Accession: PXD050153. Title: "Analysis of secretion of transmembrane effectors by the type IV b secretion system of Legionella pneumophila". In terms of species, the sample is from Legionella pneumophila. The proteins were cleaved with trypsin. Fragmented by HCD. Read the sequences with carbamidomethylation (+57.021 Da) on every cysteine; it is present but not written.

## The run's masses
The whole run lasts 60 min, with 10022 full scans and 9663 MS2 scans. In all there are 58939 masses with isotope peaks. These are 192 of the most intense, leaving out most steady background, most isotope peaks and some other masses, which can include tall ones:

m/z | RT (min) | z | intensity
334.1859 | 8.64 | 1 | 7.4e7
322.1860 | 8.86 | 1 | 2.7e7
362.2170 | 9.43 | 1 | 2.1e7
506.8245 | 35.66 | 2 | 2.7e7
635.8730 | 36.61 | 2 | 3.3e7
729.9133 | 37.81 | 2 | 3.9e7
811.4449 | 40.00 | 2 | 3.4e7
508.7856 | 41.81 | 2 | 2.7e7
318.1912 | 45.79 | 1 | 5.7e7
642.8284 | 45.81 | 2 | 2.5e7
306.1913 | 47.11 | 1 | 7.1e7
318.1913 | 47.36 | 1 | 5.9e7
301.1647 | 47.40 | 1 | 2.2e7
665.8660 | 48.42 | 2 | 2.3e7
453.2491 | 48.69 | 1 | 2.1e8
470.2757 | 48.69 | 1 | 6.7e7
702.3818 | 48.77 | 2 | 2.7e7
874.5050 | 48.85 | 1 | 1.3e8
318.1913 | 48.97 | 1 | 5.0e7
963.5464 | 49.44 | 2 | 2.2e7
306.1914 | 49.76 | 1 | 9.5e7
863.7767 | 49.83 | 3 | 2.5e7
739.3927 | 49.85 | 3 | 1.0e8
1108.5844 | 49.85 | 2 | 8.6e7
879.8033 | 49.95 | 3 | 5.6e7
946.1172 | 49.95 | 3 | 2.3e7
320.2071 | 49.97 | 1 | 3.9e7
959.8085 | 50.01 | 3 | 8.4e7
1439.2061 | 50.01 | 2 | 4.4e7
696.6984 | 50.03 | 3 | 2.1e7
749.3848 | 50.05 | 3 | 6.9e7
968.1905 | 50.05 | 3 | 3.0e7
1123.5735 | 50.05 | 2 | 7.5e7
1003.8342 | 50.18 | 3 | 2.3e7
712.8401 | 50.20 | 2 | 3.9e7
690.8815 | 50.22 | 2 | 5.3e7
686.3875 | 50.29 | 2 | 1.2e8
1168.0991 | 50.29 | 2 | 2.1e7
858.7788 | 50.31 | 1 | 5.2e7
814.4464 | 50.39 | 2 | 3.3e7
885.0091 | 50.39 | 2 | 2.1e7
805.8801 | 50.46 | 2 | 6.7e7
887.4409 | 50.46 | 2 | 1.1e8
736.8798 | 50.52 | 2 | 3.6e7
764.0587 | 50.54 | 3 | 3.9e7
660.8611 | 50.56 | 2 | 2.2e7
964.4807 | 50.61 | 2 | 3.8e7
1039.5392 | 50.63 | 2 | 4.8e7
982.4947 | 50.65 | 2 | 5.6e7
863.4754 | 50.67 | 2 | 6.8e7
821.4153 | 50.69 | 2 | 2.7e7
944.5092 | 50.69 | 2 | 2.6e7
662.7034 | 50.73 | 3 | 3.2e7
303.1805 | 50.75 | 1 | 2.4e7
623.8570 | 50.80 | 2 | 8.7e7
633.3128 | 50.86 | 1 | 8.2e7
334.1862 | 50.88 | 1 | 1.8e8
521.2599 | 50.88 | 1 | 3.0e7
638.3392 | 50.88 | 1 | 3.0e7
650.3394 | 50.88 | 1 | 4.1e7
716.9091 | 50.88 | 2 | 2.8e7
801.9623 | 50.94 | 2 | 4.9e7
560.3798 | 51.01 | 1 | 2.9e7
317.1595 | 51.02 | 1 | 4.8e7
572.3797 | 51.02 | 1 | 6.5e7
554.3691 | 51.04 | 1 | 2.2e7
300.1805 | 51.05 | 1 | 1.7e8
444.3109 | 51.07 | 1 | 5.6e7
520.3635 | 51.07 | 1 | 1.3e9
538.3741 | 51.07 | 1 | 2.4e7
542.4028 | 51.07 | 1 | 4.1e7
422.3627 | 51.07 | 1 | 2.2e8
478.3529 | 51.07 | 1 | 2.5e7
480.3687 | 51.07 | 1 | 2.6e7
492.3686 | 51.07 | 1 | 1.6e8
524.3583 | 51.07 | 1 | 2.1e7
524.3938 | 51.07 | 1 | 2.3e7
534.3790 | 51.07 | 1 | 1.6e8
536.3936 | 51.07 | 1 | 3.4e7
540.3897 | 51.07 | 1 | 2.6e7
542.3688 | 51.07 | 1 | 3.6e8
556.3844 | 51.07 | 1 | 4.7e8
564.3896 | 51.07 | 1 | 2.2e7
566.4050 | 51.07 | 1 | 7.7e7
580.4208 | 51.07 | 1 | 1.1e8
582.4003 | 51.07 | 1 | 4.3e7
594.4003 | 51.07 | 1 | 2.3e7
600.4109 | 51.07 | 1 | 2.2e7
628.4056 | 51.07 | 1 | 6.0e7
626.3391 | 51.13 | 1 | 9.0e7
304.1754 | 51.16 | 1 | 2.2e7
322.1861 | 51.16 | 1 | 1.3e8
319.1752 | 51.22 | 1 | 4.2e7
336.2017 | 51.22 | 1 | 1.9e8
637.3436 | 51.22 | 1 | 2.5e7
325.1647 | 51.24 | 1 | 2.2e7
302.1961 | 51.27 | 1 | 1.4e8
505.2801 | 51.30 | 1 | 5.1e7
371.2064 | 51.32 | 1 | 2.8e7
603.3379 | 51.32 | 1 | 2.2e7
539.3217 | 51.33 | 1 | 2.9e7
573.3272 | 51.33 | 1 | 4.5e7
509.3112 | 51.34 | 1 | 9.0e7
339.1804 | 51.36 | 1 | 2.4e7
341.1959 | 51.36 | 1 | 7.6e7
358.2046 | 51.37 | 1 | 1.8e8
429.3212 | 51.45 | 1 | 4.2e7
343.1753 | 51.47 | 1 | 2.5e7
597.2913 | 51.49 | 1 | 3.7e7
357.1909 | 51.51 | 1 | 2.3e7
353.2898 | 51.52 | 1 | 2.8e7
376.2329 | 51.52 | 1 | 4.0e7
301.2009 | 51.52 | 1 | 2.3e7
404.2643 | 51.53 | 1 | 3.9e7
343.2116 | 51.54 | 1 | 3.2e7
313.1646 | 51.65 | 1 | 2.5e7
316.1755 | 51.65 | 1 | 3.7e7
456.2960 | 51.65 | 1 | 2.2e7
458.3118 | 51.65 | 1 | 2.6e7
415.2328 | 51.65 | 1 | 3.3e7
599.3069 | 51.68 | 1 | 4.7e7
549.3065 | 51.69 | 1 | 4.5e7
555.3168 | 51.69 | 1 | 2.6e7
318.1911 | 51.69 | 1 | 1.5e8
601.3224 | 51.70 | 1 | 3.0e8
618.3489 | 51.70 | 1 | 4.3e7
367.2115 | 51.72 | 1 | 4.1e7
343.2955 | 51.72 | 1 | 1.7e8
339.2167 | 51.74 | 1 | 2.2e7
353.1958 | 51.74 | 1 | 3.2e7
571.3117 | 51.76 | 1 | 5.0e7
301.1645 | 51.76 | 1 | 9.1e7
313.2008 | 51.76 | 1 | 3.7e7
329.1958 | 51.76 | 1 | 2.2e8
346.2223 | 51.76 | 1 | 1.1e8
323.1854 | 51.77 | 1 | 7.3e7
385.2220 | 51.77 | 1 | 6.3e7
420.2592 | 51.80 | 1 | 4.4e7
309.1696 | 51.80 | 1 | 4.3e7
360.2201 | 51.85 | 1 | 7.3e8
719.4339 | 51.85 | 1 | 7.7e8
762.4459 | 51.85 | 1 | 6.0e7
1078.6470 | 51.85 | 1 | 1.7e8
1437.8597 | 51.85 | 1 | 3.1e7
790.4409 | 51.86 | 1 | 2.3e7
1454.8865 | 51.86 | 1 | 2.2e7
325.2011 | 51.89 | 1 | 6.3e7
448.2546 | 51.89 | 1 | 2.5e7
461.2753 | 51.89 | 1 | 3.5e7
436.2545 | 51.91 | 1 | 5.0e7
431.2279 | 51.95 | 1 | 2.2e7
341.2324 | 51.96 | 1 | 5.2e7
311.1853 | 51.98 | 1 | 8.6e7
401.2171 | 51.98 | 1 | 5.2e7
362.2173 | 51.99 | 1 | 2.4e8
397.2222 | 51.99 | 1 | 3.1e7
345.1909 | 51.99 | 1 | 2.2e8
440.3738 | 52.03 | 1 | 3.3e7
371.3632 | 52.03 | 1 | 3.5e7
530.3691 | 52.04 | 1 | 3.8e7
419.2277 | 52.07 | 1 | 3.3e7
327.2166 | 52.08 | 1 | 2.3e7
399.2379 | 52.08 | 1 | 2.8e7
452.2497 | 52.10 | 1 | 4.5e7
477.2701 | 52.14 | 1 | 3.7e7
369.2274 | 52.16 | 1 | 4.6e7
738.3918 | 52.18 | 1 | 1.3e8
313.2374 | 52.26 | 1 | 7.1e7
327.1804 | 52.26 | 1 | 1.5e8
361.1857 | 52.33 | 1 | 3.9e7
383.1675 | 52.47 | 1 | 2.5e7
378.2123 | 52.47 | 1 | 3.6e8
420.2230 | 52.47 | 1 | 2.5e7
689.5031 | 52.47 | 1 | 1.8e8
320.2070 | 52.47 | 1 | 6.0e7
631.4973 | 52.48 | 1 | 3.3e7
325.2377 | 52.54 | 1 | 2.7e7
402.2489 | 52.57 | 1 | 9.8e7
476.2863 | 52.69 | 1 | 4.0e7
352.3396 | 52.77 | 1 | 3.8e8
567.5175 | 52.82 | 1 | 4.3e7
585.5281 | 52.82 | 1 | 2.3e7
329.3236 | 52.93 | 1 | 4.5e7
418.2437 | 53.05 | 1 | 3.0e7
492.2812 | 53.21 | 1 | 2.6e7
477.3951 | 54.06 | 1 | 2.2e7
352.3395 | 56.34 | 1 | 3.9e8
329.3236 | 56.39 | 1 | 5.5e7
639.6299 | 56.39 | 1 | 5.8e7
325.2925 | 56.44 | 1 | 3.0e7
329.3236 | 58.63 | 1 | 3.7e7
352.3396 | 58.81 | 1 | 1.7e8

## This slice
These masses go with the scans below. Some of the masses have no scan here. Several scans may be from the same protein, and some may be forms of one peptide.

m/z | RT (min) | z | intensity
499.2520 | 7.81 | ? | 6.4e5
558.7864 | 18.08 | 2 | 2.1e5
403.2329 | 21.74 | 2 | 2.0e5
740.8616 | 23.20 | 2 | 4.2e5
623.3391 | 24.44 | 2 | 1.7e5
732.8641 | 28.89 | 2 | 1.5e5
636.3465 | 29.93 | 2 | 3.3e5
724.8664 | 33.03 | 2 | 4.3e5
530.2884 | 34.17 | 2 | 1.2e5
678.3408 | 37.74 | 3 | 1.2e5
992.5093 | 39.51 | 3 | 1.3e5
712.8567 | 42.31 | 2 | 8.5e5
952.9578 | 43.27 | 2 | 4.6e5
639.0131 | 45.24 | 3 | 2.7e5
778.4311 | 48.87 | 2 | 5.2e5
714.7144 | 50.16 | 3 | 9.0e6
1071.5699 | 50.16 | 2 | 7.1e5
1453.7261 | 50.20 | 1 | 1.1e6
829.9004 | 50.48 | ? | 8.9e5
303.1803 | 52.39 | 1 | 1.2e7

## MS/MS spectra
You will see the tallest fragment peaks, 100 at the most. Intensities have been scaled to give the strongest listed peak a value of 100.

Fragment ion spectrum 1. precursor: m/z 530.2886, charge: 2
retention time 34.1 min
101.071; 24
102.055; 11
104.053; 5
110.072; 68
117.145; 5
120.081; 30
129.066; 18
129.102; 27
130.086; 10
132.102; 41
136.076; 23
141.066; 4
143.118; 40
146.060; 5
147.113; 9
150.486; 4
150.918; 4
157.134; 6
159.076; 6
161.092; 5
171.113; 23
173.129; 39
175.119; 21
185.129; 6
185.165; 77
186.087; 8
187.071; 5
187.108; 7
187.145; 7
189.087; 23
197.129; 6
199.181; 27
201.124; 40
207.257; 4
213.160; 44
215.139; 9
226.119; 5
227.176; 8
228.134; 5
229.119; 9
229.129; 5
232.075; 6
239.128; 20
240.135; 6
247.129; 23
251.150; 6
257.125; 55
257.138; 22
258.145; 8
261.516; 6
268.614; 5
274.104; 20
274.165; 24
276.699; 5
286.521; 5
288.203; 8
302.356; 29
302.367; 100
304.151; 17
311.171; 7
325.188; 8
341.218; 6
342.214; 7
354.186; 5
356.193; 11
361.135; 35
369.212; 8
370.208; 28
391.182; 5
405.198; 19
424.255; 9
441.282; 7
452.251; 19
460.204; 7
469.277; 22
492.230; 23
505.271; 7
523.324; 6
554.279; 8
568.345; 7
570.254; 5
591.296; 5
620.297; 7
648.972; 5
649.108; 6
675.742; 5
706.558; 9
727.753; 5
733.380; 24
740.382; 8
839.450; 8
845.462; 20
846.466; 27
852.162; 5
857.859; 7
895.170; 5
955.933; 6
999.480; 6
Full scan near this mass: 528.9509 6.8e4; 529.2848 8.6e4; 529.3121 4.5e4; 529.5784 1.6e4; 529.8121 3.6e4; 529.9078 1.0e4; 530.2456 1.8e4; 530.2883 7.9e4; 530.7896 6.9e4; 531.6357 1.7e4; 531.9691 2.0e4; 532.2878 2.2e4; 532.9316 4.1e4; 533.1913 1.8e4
Top candidate: AGQLVVSTGDL
Match confidence: very high, 99%
Peak annotations: 101.071 is a2, 129.066 is b2, 132.102 is y1, 229.119 is y2-H2O, 229.129 is a3, 247.129 is y2, 257.125 is b3, 274.104 is int. TGD, 304.151 is y3, 341.218 is int. QLV, 342.214 is a4, 361.135 is int. STGD, 370.208 is b4, 405.198 is y4, 441.282 is a5, 452.251 is b5-NH3, 469.277 is b5, 492.230 is y5, 568.345 is b6, 591.296 is y6

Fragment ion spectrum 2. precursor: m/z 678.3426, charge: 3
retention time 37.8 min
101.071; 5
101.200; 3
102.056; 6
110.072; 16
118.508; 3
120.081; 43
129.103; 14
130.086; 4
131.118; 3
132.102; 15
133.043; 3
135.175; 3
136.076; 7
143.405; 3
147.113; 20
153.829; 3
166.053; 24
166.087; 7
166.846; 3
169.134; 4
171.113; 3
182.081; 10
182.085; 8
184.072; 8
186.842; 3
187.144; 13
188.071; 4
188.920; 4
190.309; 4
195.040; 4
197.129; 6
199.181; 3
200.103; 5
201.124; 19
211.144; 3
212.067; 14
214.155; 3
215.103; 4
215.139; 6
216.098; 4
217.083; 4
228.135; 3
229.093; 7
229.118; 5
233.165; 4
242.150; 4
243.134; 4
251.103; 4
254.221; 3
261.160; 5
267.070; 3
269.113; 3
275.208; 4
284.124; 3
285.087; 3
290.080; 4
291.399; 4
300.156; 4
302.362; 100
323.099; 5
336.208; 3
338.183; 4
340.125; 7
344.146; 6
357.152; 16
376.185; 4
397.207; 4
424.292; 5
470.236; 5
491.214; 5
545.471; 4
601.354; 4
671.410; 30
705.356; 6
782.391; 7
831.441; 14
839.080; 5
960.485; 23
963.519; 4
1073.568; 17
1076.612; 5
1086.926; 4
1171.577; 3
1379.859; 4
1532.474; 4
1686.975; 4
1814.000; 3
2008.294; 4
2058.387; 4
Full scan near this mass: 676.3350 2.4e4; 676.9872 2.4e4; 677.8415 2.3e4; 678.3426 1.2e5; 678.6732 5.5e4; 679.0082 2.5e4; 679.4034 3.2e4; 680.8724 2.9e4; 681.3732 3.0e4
Top candidate: NNQLFDLDIECPGEIKK
Match confidence: very high, 99%
Peak annotations: 101.071 is immonium Q, 102.056 is immonium E, 120.081 is immonium F, 129.103 is y1-H2O, 130.086 is y1-NH3, 133.043 is immonium C(cam), 147.113 is y1, 212.067 is b2-NH3, 229.093 is b2, 275.208 is y2, 284.124 is int. PGE, 300.156 is int. GEI, 336.208 is y6 2+, 340.125 is b3-NH3, 344.146 is int. DLD, 357.152 is b3, 376.185 is int. LFD, 397.207 is int. PGEI, 470.236 is b4, 491.214 is int. FDLD, 671.410 is y6, 782.391 is y13 2+, 831.441 is y7, 960.485 is y8, 1073.568 is y9, 1171.577 is y10-NH3

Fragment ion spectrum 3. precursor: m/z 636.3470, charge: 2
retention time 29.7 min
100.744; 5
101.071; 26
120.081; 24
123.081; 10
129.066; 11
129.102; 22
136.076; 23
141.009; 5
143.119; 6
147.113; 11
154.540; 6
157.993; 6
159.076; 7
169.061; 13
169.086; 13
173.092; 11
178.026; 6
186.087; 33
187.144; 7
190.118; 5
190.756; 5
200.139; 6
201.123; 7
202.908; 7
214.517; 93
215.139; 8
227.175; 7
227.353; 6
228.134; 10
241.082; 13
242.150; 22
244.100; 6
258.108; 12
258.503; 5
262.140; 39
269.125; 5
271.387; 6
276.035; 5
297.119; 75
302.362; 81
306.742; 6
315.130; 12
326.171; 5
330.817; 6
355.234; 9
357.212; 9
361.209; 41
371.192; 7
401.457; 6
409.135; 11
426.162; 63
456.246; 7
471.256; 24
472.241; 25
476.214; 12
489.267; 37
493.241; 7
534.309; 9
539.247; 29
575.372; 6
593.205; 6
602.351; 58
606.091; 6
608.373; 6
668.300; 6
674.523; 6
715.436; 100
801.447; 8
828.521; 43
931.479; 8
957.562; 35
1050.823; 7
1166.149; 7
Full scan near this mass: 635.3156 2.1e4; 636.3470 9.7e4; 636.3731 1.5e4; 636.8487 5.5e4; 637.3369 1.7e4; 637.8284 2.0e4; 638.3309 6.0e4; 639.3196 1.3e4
Top candidate: EGQELLIQVDK
Match confidence: very high, 99%
Peak annotations: 101.071 is immonium Q, 129.102 is y1-H2O, 147.113 is y1, 159.076 is a2, 169.061 is b2-H2O, 186.087 is int. GQ, 200.139 is int. QV-CO, 227.175 is int. LL, 228.134 is int. QV, 242.150 is int. IQ, 258.108 is int. QE, 262.140 is y2, 297.119 is b3-H2O, 315.130 is b3, 355.234 is int. LIQ, 361.209 is y3, 371.192 is int. QEL, 426.162 is b4-H2O, 456.246 is int. IQVD, 471.256 is y4-H2O, 472.241 is y4-NH3, 489.267 is y4, 534.309 is y9-H2O 2+, 539.247 is b5-H2O, 602.351 is y5, 715.436 is y6, 828.521 is y7, 957.562 is y8

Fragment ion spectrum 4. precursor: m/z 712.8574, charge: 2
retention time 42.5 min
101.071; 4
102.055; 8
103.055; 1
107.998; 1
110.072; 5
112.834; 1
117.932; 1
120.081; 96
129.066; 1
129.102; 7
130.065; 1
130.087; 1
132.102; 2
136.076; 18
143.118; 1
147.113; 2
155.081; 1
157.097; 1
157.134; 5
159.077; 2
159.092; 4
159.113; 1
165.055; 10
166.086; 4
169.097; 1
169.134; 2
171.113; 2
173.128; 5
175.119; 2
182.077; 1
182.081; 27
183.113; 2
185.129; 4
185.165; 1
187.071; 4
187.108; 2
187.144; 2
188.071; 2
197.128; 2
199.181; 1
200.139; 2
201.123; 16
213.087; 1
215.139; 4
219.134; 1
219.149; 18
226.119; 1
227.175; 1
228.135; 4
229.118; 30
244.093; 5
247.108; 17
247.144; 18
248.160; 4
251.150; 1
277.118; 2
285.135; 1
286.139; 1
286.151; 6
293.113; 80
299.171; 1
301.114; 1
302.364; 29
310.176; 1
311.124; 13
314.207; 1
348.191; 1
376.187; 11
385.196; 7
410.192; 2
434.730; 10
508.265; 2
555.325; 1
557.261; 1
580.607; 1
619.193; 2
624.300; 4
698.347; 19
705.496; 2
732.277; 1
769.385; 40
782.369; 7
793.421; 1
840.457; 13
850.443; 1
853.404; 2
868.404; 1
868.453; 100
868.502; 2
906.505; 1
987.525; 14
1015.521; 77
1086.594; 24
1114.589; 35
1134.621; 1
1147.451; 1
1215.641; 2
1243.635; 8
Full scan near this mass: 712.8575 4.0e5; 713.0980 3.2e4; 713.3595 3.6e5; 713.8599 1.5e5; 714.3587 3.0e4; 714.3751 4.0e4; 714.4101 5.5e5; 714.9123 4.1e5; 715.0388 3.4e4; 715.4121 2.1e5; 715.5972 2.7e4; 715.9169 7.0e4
Top candidate: REPSLDAVFVEY
Match confidence: very high, 99%
Peak annotations: 102.055 is immonium E, 120.081 is immonium F, 136.076 is immonium Y, 143.118 is int. AV-CO, 159.077 is int. DA-CO, 171.113 is int. AV, 173.128 is int. SL-CO, 182.081 is y1, 183.113 is int. SL-H2O, 187.071 is int. DA, 201.123 is int. SL, 219.149 is int. VF-CO, 229.118 is int. LD, 247.144 is int. VF, 286.139 is int. DAV, 286.151 is b2, 293.113 is y2-H2O, 311.124 is y2, 376.187 is b7-H2O 2+, 385.196 is b7 2+, 410.192 is y3, 434.730 is b8 2+, 508.265 is b9 2+, 557.261 is y4, 698.347 is b6, 769.385 is b7, 840.457 is a8, 850.443 is b8-H2O, 868.453 is b8, 987.525 is a9, 1015.521 is b9, 1086.594 is a10, 1114.589 is b10, 1215.641 is a11, 1243.635 is b11

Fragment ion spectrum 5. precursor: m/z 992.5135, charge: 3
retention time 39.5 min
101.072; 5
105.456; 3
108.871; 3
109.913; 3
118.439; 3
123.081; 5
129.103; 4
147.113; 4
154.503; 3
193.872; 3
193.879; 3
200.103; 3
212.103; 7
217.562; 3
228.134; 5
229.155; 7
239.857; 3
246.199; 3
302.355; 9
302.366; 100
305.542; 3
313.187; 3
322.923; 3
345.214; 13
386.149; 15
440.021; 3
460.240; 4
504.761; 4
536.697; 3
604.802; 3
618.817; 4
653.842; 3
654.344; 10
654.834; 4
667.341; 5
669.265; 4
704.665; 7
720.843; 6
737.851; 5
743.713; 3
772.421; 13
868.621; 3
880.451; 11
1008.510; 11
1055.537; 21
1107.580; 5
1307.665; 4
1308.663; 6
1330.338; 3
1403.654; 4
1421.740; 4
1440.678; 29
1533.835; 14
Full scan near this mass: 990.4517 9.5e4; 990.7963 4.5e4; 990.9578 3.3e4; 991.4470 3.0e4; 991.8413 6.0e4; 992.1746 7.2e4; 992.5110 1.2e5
Top candidate: VDLTTHNVQVQ(+0.98)ALLPNCPADAIQEPTK selected as M+2
Match confidence: low, 55%
Runners-up: VDLTTHNVQVQALLPNCPADAIQEPTK selected as M+3 [very low, 30%]; none of these [very low, 15%]
Peak annotations (best match): 101.072 is immonium Q, 129.103 is y1-H2O, 147.113 is y1, 313.187 is int. AIQ, 345.214 is y3, 504.761 is b9 2+, 618.817 is b11 2+, 667.341 is b6, 720.843 is y13 2+, 880.451 is b8, 1008.510 is b9, 1107.580 is b10, 1307.665 is b12, 1308.663 is b12 isotope, 1440.678 is y13, 1533.835 is b14

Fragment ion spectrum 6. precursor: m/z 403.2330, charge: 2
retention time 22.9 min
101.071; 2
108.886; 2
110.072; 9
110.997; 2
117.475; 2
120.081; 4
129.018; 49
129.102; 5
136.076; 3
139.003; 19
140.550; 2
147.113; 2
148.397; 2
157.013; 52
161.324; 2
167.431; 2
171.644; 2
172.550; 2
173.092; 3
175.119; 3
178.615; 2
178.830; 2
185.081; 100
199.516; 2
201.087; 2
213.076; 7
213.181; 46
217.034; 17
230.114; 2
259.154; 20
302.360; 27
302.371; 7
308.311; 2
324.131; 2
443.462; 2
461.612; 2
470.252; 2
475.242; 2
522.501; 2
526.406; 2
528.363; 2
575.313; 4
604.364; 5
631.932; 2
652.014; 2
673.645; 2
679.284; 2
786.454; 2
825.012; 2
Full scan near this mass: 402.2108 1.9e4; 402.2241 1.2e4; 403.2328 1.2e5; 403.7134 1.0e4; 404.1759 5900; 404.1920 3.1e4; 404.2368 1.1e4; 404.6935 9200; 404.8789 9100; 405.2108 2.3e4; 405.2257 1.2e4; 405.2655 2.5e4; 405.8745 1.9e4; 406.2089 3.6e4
Top candidate: not identified

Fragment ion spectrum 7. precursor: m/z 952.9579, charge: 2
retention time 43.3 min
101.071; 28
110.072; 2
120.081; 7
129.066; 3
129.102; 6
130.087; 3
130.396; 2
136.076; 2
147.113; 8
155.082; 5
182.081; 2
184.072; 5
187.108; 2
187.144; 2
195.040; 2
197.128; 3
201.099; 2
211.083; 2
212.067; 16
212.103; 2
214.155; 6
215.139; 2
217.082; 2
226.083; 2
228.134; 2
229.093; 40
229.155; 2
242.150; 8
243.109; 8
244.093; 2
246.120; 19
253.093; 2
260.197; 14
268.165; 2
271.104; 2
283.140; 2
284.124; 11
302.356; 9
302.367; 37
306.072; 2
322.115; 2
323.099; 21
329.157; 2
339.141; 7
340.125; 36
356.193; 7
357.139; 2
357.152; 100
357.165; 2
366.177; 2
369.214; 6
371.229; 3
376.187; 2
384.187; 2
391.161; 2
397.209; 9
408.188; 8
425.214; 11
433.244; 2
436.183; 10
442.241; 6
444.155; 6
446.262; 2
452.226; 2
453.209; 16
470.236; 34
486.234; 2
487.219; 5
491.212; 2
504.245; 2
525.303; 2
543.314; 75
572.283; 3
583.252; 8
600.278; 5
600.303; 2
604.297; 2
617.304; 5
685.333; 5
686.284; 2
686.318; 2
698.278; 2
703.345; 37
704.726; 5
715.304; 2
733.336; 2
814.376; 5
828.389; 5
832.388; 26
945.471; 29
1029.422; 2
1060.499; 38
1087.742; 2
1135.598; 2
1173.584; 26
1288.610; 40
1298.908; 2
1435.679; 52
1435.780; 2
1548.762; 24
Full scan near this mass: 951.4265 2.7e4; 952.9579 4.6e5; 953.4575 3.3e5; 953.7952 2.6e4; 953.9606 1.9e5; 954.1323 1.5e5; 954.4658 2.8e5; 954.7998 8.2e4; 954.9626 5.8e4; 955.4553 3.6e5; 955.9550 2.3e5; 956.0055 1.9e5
Compared with scan 2, this peptide measures about 128.10 Da lighter. Shared peaks include that scan's b2, b3, b4 and y1. Moved by the same mass: scan 2's y6 to 543.314 (y5 here), y7 to 703.345 (y6 here), y8 to 832.388 (y7 here), y9 to 945.471 (y8 here).
Top candidate: NNQLFDLDIECPGEIK
Match confidence: very high, 99%
Peak annotations: 101.071 is immonium Q, 120.081 is immonium F, 129.102 is y1-H2O, 130.087 is y1-NH3, 147.113 is y1, 155.082 is int. PG, 201.099 is a2, 211.083 is b2-H2O, 212.067 is b2-NH3, 214.155 is int. QL-CO, 229.093 is b2, 242.150 is int. QL, 243.109 is int. NQ, 260.197 is y2, 284.124 is int. PGE, 329.157 is a3, 339.141 is b3-H2O, 340.125 is b3-NH3, 356.193 is int. NQL, 357.152 is b3, 371.229 is y3-H2O, 376.187 is int. LFD, 397.209 is int. PGEI, 442.241 is a4, 444.155 is int. ECPG, 446.262 is y4, 452.226 is b4-H2O, 453.209 is b4-NH3, 470.236 is b4, 491.212 is int. FDLD, 504.245 is int. QLFD, 525.303 is y5-H2O, 543.314 is y5, 600.278 is b5-NH3, 617.304 is b5, 685.333 is y6-H2O, 686.318 is y6-NH3, 703.345 is y6, 715.304 is b6-NH3, 814.376 is y7-H2O, 828.389 is b7-NH3, 832.388 is y7, 945.471 is y8, 1060.499 is y9, 1173.584 is y10, 1288.610 is y11, 1435.679 is y12, 1548.762 is y13

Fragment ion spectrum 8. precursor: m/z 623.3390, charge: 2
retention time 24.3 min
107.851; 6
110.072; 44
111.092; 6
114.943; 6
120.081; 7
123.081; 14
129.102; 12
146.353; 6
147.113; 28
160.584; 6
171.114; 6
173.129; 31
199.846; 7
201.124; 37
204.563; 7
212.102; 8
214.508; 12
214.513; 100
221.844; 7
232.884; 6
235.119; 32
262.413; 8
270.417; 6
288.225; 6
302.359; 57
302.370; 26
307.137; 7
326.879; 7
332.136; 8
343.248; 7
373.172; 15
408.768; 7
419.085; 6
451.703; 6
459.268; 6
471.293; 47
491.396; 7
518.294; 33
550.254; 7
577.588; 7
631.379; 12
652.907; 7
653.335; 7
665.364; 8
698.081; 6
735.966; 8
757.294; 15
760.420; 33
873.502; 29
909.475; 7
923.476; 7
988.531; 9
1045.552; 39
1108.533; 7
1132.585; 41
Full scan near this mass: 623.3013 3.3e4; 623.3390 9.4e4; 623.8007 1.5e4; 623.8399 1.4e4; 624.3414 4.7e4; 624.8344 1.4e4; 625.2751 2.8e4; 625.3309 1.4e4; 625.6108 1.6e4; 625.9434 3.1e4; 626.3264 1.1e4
Top candidate: ISGDIELGQSVK
Match confidence: very high, 99%
Peak annotations: 129.102 is y1-H2O, 147.113 is y1, 173.129 is a2, 201.124 is b2, 373.172 is b4, 518.294 is y5, 631.379 is y6, 760.420 is y7, 873.502 is y8, 988.531 is y9, 1045.552 is y10, 1132.585 is y11

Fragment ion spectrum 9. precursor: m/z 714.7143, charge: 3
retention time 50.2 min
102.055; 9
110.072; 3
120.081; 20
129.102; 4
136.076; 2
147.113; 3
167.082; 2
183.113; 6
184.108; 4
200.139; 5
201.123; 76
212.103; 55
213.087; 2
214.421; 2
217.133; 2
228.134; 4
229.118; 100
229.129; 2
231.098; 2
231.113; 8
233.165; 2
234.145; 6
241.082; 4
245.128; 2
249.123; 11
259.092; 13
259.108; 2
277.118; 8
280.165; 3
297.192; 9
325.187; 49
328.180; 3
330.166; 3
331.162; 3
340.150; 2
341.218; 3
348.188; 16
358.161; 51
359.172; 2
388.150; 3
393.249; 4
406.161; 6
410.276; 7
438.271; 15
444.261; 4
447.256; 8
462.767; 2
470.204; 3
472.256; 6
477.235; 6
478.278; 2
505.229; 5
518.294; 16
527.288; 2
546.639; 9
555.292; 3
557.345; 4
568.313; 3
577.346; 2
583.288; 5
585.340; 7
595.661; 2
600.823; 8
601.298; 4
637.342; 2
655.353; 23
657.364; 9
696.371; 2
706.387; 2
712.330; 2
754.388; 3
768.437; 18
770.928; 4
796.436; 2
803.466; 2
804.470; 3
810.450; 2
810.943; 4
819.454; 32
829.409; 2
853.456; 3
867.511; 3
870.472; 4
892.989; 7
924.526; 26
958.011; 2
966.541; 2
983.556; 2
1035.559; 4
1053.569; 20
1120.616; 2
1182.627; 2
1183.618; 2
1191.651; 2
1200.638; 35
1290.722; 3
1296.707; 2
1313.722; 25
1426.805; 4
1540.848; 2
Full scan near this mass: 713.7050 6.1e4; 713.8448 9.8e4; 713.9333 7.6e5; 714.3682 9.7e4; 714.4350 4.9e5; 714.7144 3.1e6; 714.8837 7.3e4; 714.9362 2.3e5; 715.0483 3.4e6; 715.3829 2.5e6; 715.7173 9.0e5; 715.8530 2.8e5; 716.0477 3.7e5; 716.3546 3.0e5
Top candidate: VEEFPNILFEGVIHAVNSK
Match confidence: very high, 99%
Peak annotations: 102.055 is immonium E, 110.072 is immonium H, 120.081 is immonium F, 129.102 is y1-H2O, 147.113 is y1, 184.108 is int. PN-CO, 200.139 is int. NI-CO, 201.123 is a2, 212.103 is int. PN, 217.133 is int. FP-CO, 228.134 is int. NI, 229.118 is b2, 231.098 is int. EE-CO, 234.145 is y2, 241.082 is int. EE-H2O, 245.128 is int. FP, 249.123 is int. EF-CO, 259.092 is int. EE, 259.108 is int. EF-H2O, 277.118 is int. EF, 325.187 is int. PNI, 328.180 is y6 2+, 330.166 is a3, 331.162 is y3-NH3, 340.150 is b3-H2O, 341.218 is int. NIL, 348.188 is y3, 358.161 is b3, 359.172 is int. FPN, 388.150 is int. EEF-H2O, 406.161 is int. EEF, 438.271 is int. PNIL, 447.256 is y4, 462.767 is y9 2+, 472.256 is int. FPNI, 477.235 is a4, 505.229 is b4, 518.294 is y5, 527.288 is y10 2+, 585.340 is int. PNILF, 595.661 is y16 3+, 600.823 is y11 2+, 637.342 is y6-H2O, 655.353 is y6, 657.364 is y12 2+, 768.437 is y7, 770.928 is y14 2+, 810.450 is y15-H2O 2+, 810.943 is y15-NH3 2+, 819.454 is y15 2+, 829.409 is b7, 867.511 is y8, 892.989 is y16 2+, 924.526 is y9, 1035.559 is y10-H2O, 1053.569 is y10, 1182.627 is y11-H2O, 1183.618 is y11-NH3, 1200.638 is y11, 1313.722 is y12, 1426.805 is y13, 1540.848 is y14

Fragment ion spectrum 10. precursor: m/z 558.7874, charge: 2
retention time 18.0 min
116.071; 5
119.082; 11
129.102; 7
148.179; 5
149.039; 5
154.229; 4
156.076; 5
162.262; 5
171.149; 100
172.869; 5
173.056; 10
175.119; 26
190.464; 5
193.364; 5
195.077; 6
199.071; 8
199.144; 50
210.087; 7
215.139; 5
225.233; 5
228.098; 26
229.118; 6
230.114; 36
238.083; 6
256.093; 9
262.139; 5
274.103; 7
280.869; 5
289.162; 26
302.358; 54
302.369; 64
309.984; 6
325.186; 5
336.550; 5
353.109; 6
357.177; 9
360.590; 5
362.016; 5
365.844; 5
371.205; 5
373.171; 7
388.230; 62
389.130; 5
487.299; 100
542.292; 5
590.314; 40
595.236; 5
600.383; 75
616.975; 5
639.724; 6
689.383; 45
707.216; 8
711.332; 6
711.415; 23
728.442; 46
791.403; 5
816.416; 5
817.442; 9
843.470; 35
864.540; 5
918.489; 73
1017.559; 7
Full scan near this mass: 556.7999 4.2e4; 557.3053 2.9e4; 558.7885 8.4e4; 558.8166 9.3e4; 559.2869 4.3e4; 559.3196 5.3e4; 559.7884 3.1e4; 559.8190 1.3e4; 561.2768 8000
Top candidate: DGTDQLVVNR
Match confidence: very high, 99%
Peak annotations: 173.056 is b2, 175.119 is y1, 256.093 is b3-H2O, 274.103 is b3, 289.162 is y2, 357.177 is int. DQL, 371.205 is y3-NH3, 388.230 is y3, 389.130 is b4, 487.299 is y4, 600.383 is y5, 711.332 is b7-H2O, 711.415 is y6-NH3, 728.442 is y6, 843.470 is y7

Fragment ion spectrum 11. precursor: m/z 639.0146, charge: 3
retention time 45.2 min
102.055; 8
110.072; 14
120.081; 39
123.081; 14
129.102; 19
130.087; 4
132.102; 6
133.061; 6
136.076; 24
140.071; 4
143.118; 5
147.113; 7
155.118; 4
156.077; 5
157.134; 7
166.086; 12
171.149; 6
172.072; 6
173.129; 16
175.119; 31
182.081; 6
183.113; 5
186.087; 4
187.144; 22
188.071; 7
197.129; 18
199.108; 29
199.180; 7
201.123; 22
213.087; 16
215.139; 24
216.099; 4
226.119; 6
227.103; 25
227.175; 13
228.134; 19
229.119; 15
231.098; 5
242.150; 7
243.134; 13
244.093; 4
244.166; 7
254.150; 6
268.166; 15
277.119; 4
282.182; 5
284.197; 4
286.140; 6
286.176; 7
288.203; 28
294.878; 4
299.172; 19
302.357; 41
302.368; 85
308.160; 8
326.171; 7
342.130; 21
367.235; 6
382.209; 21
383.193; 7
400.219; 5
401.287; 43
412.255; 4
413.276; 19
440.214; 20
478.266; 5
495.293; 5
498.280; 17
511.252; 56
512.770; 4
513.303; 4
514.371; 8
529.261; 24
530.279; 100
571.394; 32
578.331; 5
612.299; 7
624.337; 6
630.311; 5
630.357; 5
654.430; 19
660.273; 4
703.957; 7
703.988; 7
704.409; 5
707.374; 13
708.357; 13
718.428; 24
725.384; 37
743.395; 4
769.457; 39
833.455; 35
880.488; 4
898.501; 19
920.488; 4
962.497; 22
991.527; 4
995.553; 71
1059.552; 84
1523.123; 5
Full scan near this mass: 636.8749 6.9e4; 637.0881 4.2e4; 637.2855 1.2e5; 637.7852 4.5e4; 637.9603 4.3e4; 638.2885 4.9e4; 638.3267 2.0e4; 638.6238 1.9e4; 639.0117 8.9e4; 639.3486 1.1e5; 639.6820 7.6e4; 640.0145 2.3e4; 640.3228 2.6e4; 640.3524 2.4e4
Top candidate: ETLNALTLPEDM(+15.99)GLIIR
Match confidence: very high, 99%
Peak annotations: 102.055 is a1, 175.119 is y1, 213.087 is b2-H2O, 231.098 is b2, 268.166 is int. ALT-H2O, 284.197 is int. GLI, 286.176 is int. ALT, 288.203 is y2, 299.172 is int. LNA, 326.171 is b3-H2O, 342.130 is int. PED, 400.219 is int. TLNA, 401.287 is y3, 412.255 is int. LNAL, 440.214 is b4-H2O, 498.280 is y9-CH4SO 2+, 511.252 is b5-H2O, 514.371 is y4, 529.261 is b5, 530.279 is y9 2+, 571.394 is y5, 624.337 is b6-H2O, 654.430 is y6-CH4SO, 718.428 is y6, 725.384 is b7-H2O, 743.395 is b7, 769.457 is y7-CH4SO, 833.455 is y7, 898.501 is y8-CH4SO, 962.497 is y8, 995.553 is y9-CH4SO, 1059.552 is y9

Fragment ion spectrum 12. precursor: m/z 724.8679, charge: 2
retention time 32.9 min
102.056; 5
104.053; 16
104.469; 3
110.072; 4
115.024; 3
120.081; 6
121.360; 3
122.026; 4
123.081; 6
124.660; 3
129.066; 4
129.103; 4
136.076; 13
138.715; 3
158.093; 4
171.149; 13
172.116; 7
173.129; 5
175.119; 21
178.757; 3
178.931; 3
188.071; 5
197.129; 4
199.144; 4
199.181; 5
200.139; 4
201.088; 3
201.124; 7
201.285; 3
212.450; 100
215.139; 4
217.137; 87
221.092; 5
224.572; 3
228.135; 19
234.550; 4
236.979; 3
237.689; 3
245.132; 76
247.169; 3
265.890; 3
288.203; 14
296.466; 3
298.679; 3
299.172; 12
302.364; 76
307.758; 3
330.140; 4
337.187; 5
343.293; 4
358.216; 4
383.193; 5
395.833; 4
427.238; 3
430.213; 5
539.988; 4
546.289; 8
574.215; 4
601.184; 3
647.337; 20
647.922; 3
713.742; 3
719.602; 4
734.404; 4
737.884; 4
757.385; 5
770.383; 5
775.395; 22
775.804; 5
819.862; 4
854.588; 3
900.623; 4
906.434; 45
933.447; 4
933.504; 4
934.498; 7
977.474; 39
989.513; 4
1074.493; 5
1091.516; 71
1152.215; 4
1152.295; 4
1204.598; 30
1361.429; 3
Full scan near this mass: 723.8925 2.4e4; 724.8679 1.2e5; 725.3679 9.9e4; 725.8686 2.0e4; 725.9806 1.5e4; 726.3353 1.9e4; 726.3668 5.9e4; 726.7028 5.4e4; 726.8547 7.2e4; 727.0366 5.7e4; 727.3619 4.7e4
Top candidate: MLINAMQTEEIR
Match confidence: very high, 99%
Peak annotations: 102.056 is immonium E, 104.053 is immonium M, 158.093 is y1-NH3, 175.119 is y1, 200.139 is int. IN-CO, 217.137 is a2, 228.135 is int. IN, 245.132 is b2, 288.203 is y2, 299.172 is int. INA, 358.216 is b3, 430.213 is int. INAM, 546.289 is y4, 647.337 is y5, 757.385 is y6-H2O, 775.395 is y6, 906.434 is y7, 977.474 is y8, 1074.493 is y9-NH3, 1091.516 is y9, 1204.598 is y10

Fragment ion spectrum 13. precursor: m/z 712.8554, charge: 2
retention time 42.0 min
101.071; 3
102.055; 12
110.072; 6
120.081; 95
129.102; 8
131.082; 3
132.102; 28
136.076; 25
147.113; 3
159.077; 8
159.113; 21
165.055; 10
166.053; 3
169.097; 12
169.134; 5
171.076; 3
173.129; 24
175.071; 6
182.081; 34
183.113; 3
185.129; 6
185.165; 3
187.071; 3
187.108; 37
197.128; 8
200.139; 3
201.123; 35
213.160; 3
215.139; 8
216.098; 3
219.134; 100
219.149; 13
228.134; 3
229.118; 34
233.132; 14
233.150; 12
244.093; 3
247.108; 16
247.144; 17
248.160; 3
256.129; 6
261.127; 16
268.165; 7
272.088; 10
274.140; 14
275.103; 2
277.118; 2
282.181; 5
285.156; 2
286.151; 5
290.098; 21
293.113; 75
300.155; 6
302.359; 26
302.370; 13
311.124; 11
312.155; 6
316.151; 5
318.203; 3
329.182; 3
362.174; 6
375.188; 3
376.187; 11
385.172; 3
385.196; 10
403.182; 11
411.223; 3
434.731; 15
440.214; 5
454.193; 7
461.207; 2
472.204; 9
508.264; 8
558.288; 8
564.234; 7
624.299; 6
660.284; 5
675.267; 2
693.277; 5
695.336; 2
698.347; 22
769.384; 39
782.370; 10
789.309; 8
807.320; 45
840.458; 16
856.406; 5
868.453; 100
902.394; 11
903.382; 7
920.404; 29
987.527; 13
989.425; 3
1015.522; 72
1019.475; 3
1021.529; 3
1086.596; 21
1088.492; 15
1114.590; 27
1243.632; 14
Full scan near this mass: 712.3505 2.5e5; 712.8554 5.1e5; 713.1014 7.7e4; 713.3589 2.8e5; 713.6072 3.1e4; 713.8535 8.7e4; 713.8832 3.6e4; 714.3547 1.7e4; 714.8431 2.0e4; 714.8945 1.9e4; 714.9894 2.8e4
Same precursor as scan 4. Shared peaks include scan 4's b8, b8 2+, b9, b9 2+, b10, b11, y1 and y2.
Top candidate: REPSLDAVFVEY
Match confidence: very high, 99%
Peak annotations: 102.055 is immonium E, 120.081 is immonium F, 136.076 is immonium Y, 182.081 is y1, 286.151 is b2, 293.113 is y2-H2O, 300.155 is int. LDA, 311.124 is y2, 316.151 is int. SLD, 376.187 is b7-H2O 2+, 385.196 is b7 2+, 434.731 is b8 2+, 508.264 is b9 2+, 698.347 is b6, 769.384 is b7, 840.458 is a8, 868.453 is b8, 987.527 is a9, 1015.522 is b9, 1086.596 is a10, 1114.590 is b10, 1243.632 is b11

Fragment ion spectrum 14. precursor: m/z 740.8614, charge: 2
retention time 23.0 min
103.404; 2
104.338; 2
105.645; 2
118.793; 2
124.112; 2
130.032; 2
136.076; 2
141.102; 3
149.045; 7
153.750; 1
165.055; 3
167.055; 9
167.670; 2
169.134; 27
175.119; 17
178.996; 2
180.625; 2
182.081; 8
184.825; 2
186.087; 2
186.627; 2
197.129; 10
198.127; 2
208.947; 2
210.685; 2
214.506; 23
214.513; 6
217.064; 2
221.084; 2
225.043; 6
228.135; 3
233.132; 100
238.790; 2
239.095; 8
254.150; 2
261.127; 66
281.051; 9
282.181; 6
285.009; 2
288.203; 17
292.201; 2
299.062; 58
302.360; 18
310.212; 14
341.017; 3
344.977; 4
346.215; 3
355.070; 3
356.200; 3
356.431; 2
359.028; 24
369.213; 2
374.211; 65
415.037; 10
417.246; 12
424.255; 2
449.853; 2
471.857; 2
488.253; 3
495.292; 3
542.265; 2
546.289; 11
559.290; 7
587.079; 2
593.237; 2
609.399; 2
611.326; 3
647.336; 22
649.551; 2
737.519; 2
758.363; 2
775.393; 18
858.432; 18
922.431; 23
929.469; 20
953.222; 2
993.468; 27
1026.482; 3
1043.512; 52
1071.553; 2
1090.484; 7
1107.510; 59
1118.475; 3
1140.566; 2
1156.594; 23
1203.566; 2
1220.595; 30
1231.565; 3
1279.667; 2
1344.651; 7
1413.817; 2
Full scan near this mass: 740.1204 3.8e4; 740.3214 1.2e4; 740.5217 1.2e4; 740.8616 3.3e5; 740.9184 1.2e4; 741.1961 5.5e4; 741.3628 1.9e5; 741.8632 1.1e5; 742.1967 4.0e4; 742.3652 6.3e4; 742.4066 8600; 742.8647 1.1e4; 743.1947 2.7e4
Relative to scan 12, this peptide measures about 31.99 Da heavier. The peaks in common include that scan's y1, y2, y4, y5 and y6.
Top candidate: M(+15.99)LINAM(+15.99)QTEEIR
Match confidence: very high, 99%
Peak annotations: 175.119 is y1, 186.087 is int. NA, 197.129 is b2-CH4SO, 228.135 is int. IN, 233.132 is a2, 261.127 is b2, 288.203 is y2, 310.212 is b3-CH4SO, 346.215 is a3, 356.200 is b3-H2O, 374.211 is b3, 417.246 is y3, 424.255 is b4-CH4SO, 488.253 is b4, 495.292 is b5-CH4SO, 542.265 is b5-NH3, 546.289 is y4, 559.290 is b5, 647.336 is y5, 758.363 is y6-NH3, 775.393 is y6, 858.432 is y7-CH4SO, 922.431 is y7, 929.469 is y8-CH4SO, 993.468 is y8, 1043.512 is y9-CH4SO, 1090.484 is y9-NH3, 1107.510 is y9, 1156.594 is y10-CH4SO, 1203.566 is y10-NH3, 1220.595 is y10

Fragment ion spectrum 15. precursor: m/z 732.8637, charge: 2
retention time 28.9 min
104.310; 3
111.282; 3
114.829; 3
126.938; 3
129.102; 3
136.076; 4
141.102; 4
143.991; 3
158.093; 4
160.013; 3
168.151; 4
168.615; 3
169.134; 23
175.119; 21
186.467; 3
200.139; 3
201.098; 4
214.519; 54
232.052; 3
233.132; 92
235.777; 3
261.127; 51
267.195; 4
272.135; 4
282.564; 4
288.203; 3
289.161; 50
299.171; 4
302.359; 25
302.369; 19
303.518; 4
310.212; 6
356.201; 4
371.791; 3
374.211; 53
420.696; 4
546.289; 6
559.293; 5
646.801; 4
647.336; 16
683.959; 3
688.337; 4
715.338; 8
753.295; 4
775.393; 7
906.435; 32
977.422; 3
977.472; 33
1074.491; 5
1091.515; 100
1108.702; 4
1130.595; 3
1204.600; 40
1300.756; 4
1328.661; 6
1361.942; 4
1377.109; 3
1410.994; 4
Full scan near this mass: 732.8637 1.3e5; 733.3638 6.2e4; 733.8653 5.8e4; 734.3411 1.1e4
Relative to scan 14, this peptide measures about 16.00 Da lighter. Recurring here: scan 14's b2, b3, b5, y1, y2, y4, y5 and y6. Moved by the same mass: that scan's y7 to 906.435, y8 to 977.472, y9 to 1091.515, y10 to 1204.600.
Top candidate: M(+15.99)LINAMQTEEIR
Match confidence: very high, 99%
Peak annotations: 158.093 is y1-NH3, 175.119 is y1, 233.132 is a2, 261.127 is b2, 288.203 is y2, 299.171 is int. INA, 310.212 is b3-CH4SO, 356.201 is b3-H2O, 374.211 is b3, 546.289 is y4, 559.293 is b5, 647.336 is y5, 775.393 is y6, 906.435 is y7, 977.472 is y8, 1074.491 is y9-NH3, 1091.515 is y9, 1204.600 is y10

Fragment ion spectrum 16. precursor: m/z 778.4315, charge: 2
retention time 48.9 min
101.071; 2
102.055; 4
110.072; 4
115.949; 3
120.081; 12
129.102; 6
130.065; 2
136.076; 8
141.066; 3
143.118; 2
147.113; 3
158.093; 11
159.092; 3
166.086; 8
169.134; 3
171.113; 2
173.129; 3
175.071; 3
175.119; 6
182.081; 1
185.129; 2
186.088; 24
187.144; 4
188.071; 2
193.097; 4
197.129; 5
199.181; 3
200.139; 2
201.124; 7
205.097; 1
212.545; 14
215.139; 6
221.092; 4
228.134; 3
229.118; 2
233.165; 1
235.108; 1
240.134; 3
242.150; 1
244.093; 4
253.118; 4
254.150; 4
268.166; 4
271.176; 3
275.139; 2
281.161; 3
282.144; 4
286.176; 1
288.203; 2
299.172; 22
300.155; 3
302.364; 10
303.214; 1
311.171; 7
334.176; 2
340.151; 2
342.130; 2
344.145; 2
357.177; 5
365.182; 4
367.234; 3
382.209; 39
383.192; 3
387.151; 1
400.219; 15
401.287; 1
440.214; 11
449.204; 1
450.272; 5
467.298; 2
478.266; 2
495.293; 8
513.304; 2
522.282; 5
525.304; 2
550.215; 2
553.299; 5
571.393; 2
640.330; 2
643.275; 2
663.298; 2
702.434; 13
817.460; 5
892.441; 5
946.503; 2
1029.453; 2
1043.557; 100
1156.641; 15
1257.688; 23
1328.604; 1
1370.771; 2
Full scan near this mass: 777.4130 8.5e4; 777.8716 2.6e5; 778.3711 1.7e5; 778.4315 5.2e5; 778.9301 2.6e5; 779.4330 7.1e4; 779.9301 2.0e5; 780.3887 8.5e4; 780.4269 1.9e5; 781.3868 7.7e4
Against scan 11, this peptide measures about 359.17 Da lighter. The peaks in common include scan 11's y1, y2, y3 and y5.
Top candidate: NALTLPEDMGLIIR
Match confidence: very high, 99%
Peak annotations: 102.055 is immonium E, 143.118 is int. GL-CO, 158.093 is a2, 171.113 is int. GL, 175.119 is y1, 185.129 is int. AL, 186.088 is b2, 187.144 is int. LT-CO, 197.129 is int. LT-H2O, 215.139 is int. LT, 268.166 is int. ALT-H2O, 271.176 is a3, 281.161 is b3-H2O, 282.144 is b3-NH3, 286.176 is int. ALT, 288.203 is y2, 299.172 is b3, 342.130 is int. PED, 382.209 is b4-H2O, 383.192 is b4-NH3, 400.219 is b4, 401.287 is y3, 495.293 is b5-H2O, 513.304 is b5, 522.282 is y9 2+, 571.393 is y5, 643.275 is int. PEDMGL, 702.434 is y6, 817.460 is y7, 946.503 is y8, 1043.557 is y9, 1156.641 is y10, 1257.688 is y11, 1370.771 is y12

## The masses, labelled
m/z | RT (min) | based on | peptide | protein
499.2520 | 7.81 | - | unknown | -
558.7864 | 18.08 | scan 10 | DGTDQLVVNR | Efflux RND transporter periplasmic adaptor subunit (A0AAN5PQV9)
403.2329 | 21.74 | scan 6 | unknown | -
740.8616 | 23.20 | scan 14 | M(+15.99)LINAM(+15.99)QTEEIR | Ribonuclease G (A0AAN5PEY8)
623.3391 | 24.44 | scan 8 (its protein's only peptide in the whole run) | ISGDIELGQSVK | ubiJ (rests on one peptide)
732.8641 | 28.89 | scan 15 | M(+15.99)LINAMQTEEIR | Ribonuclease G (A0AAN5PEY8)
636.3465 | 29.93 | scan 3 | EGQELLIQVDK | Ribonuclease G (A0AAN5PEY8)
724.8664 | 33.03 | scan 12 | MLINAMQTEEIR | Ribonuclease G (A0AAN5PEY8)
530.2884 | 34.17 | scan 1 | AGQLVVSTGDL | Efflux RND transporter periplasmic adaptor subunit (A0AAN5PQV9)
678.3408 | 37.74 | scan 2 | NNQLFDLDIECPGEIKK | Ribonuclease G (A0AAN5PEY8)
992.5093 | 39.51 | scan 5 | VDLTTHNVQVQ(+0.98)ALLPNCPADAIQEPTK selected as M+2 (uncertain) | a variant or close relative of Efflux RND transporter periplasmic adaptor subunit (A0AAN5PQV9)
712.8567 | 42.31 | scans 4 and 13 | REPSLDAVFVEY | Ribonuclease G (A0AAN5PEY8)
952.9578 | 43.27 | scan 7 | NNQLFDLDIECPGEIK | Ribonuclease G (A0AAN5PEY8)
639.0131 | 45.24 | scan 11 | ETLNALTLPEDM(+15.99)GLIIR | Ribonuclease G (A0AAN5PEY8)
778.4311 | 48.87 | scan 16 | NALTLPEDMGLIIR | Ribonuclease G (A0AAN5PEY8)
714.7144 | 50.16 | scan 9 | VEEFPNILFEGVIHAVNSK | Efflux RND transporter periplasmic adaptor subunit (A0AAN5PQV9)
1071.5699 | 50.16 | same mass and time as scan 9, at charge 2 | VEEFPNILFEGVIHAVNSK | Efflux RND transporter periplasmic adaptor subunit (A0AAN5PQV9)
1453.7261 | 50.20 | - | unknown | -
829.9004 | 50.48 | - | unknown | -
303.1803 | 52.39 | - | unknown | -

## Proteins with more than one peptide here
- Scans 1, 5, 9 and 10: 4 peptides of Efflux RND transporter periplasmic adaptor subunit (JBK99_12765, A0AAN5PQV9) or of its close relatives.
- Scans 2, 3, 4, 7, 11, 12, 13, 14, 15 and 16: 7 peptides of Ribonuclease G (JBJ86_05475, A0AAN5PEY8). These scans cover residues 8-19, 25-41, 53-64, 102-112 and 159-175 of its 667 residues.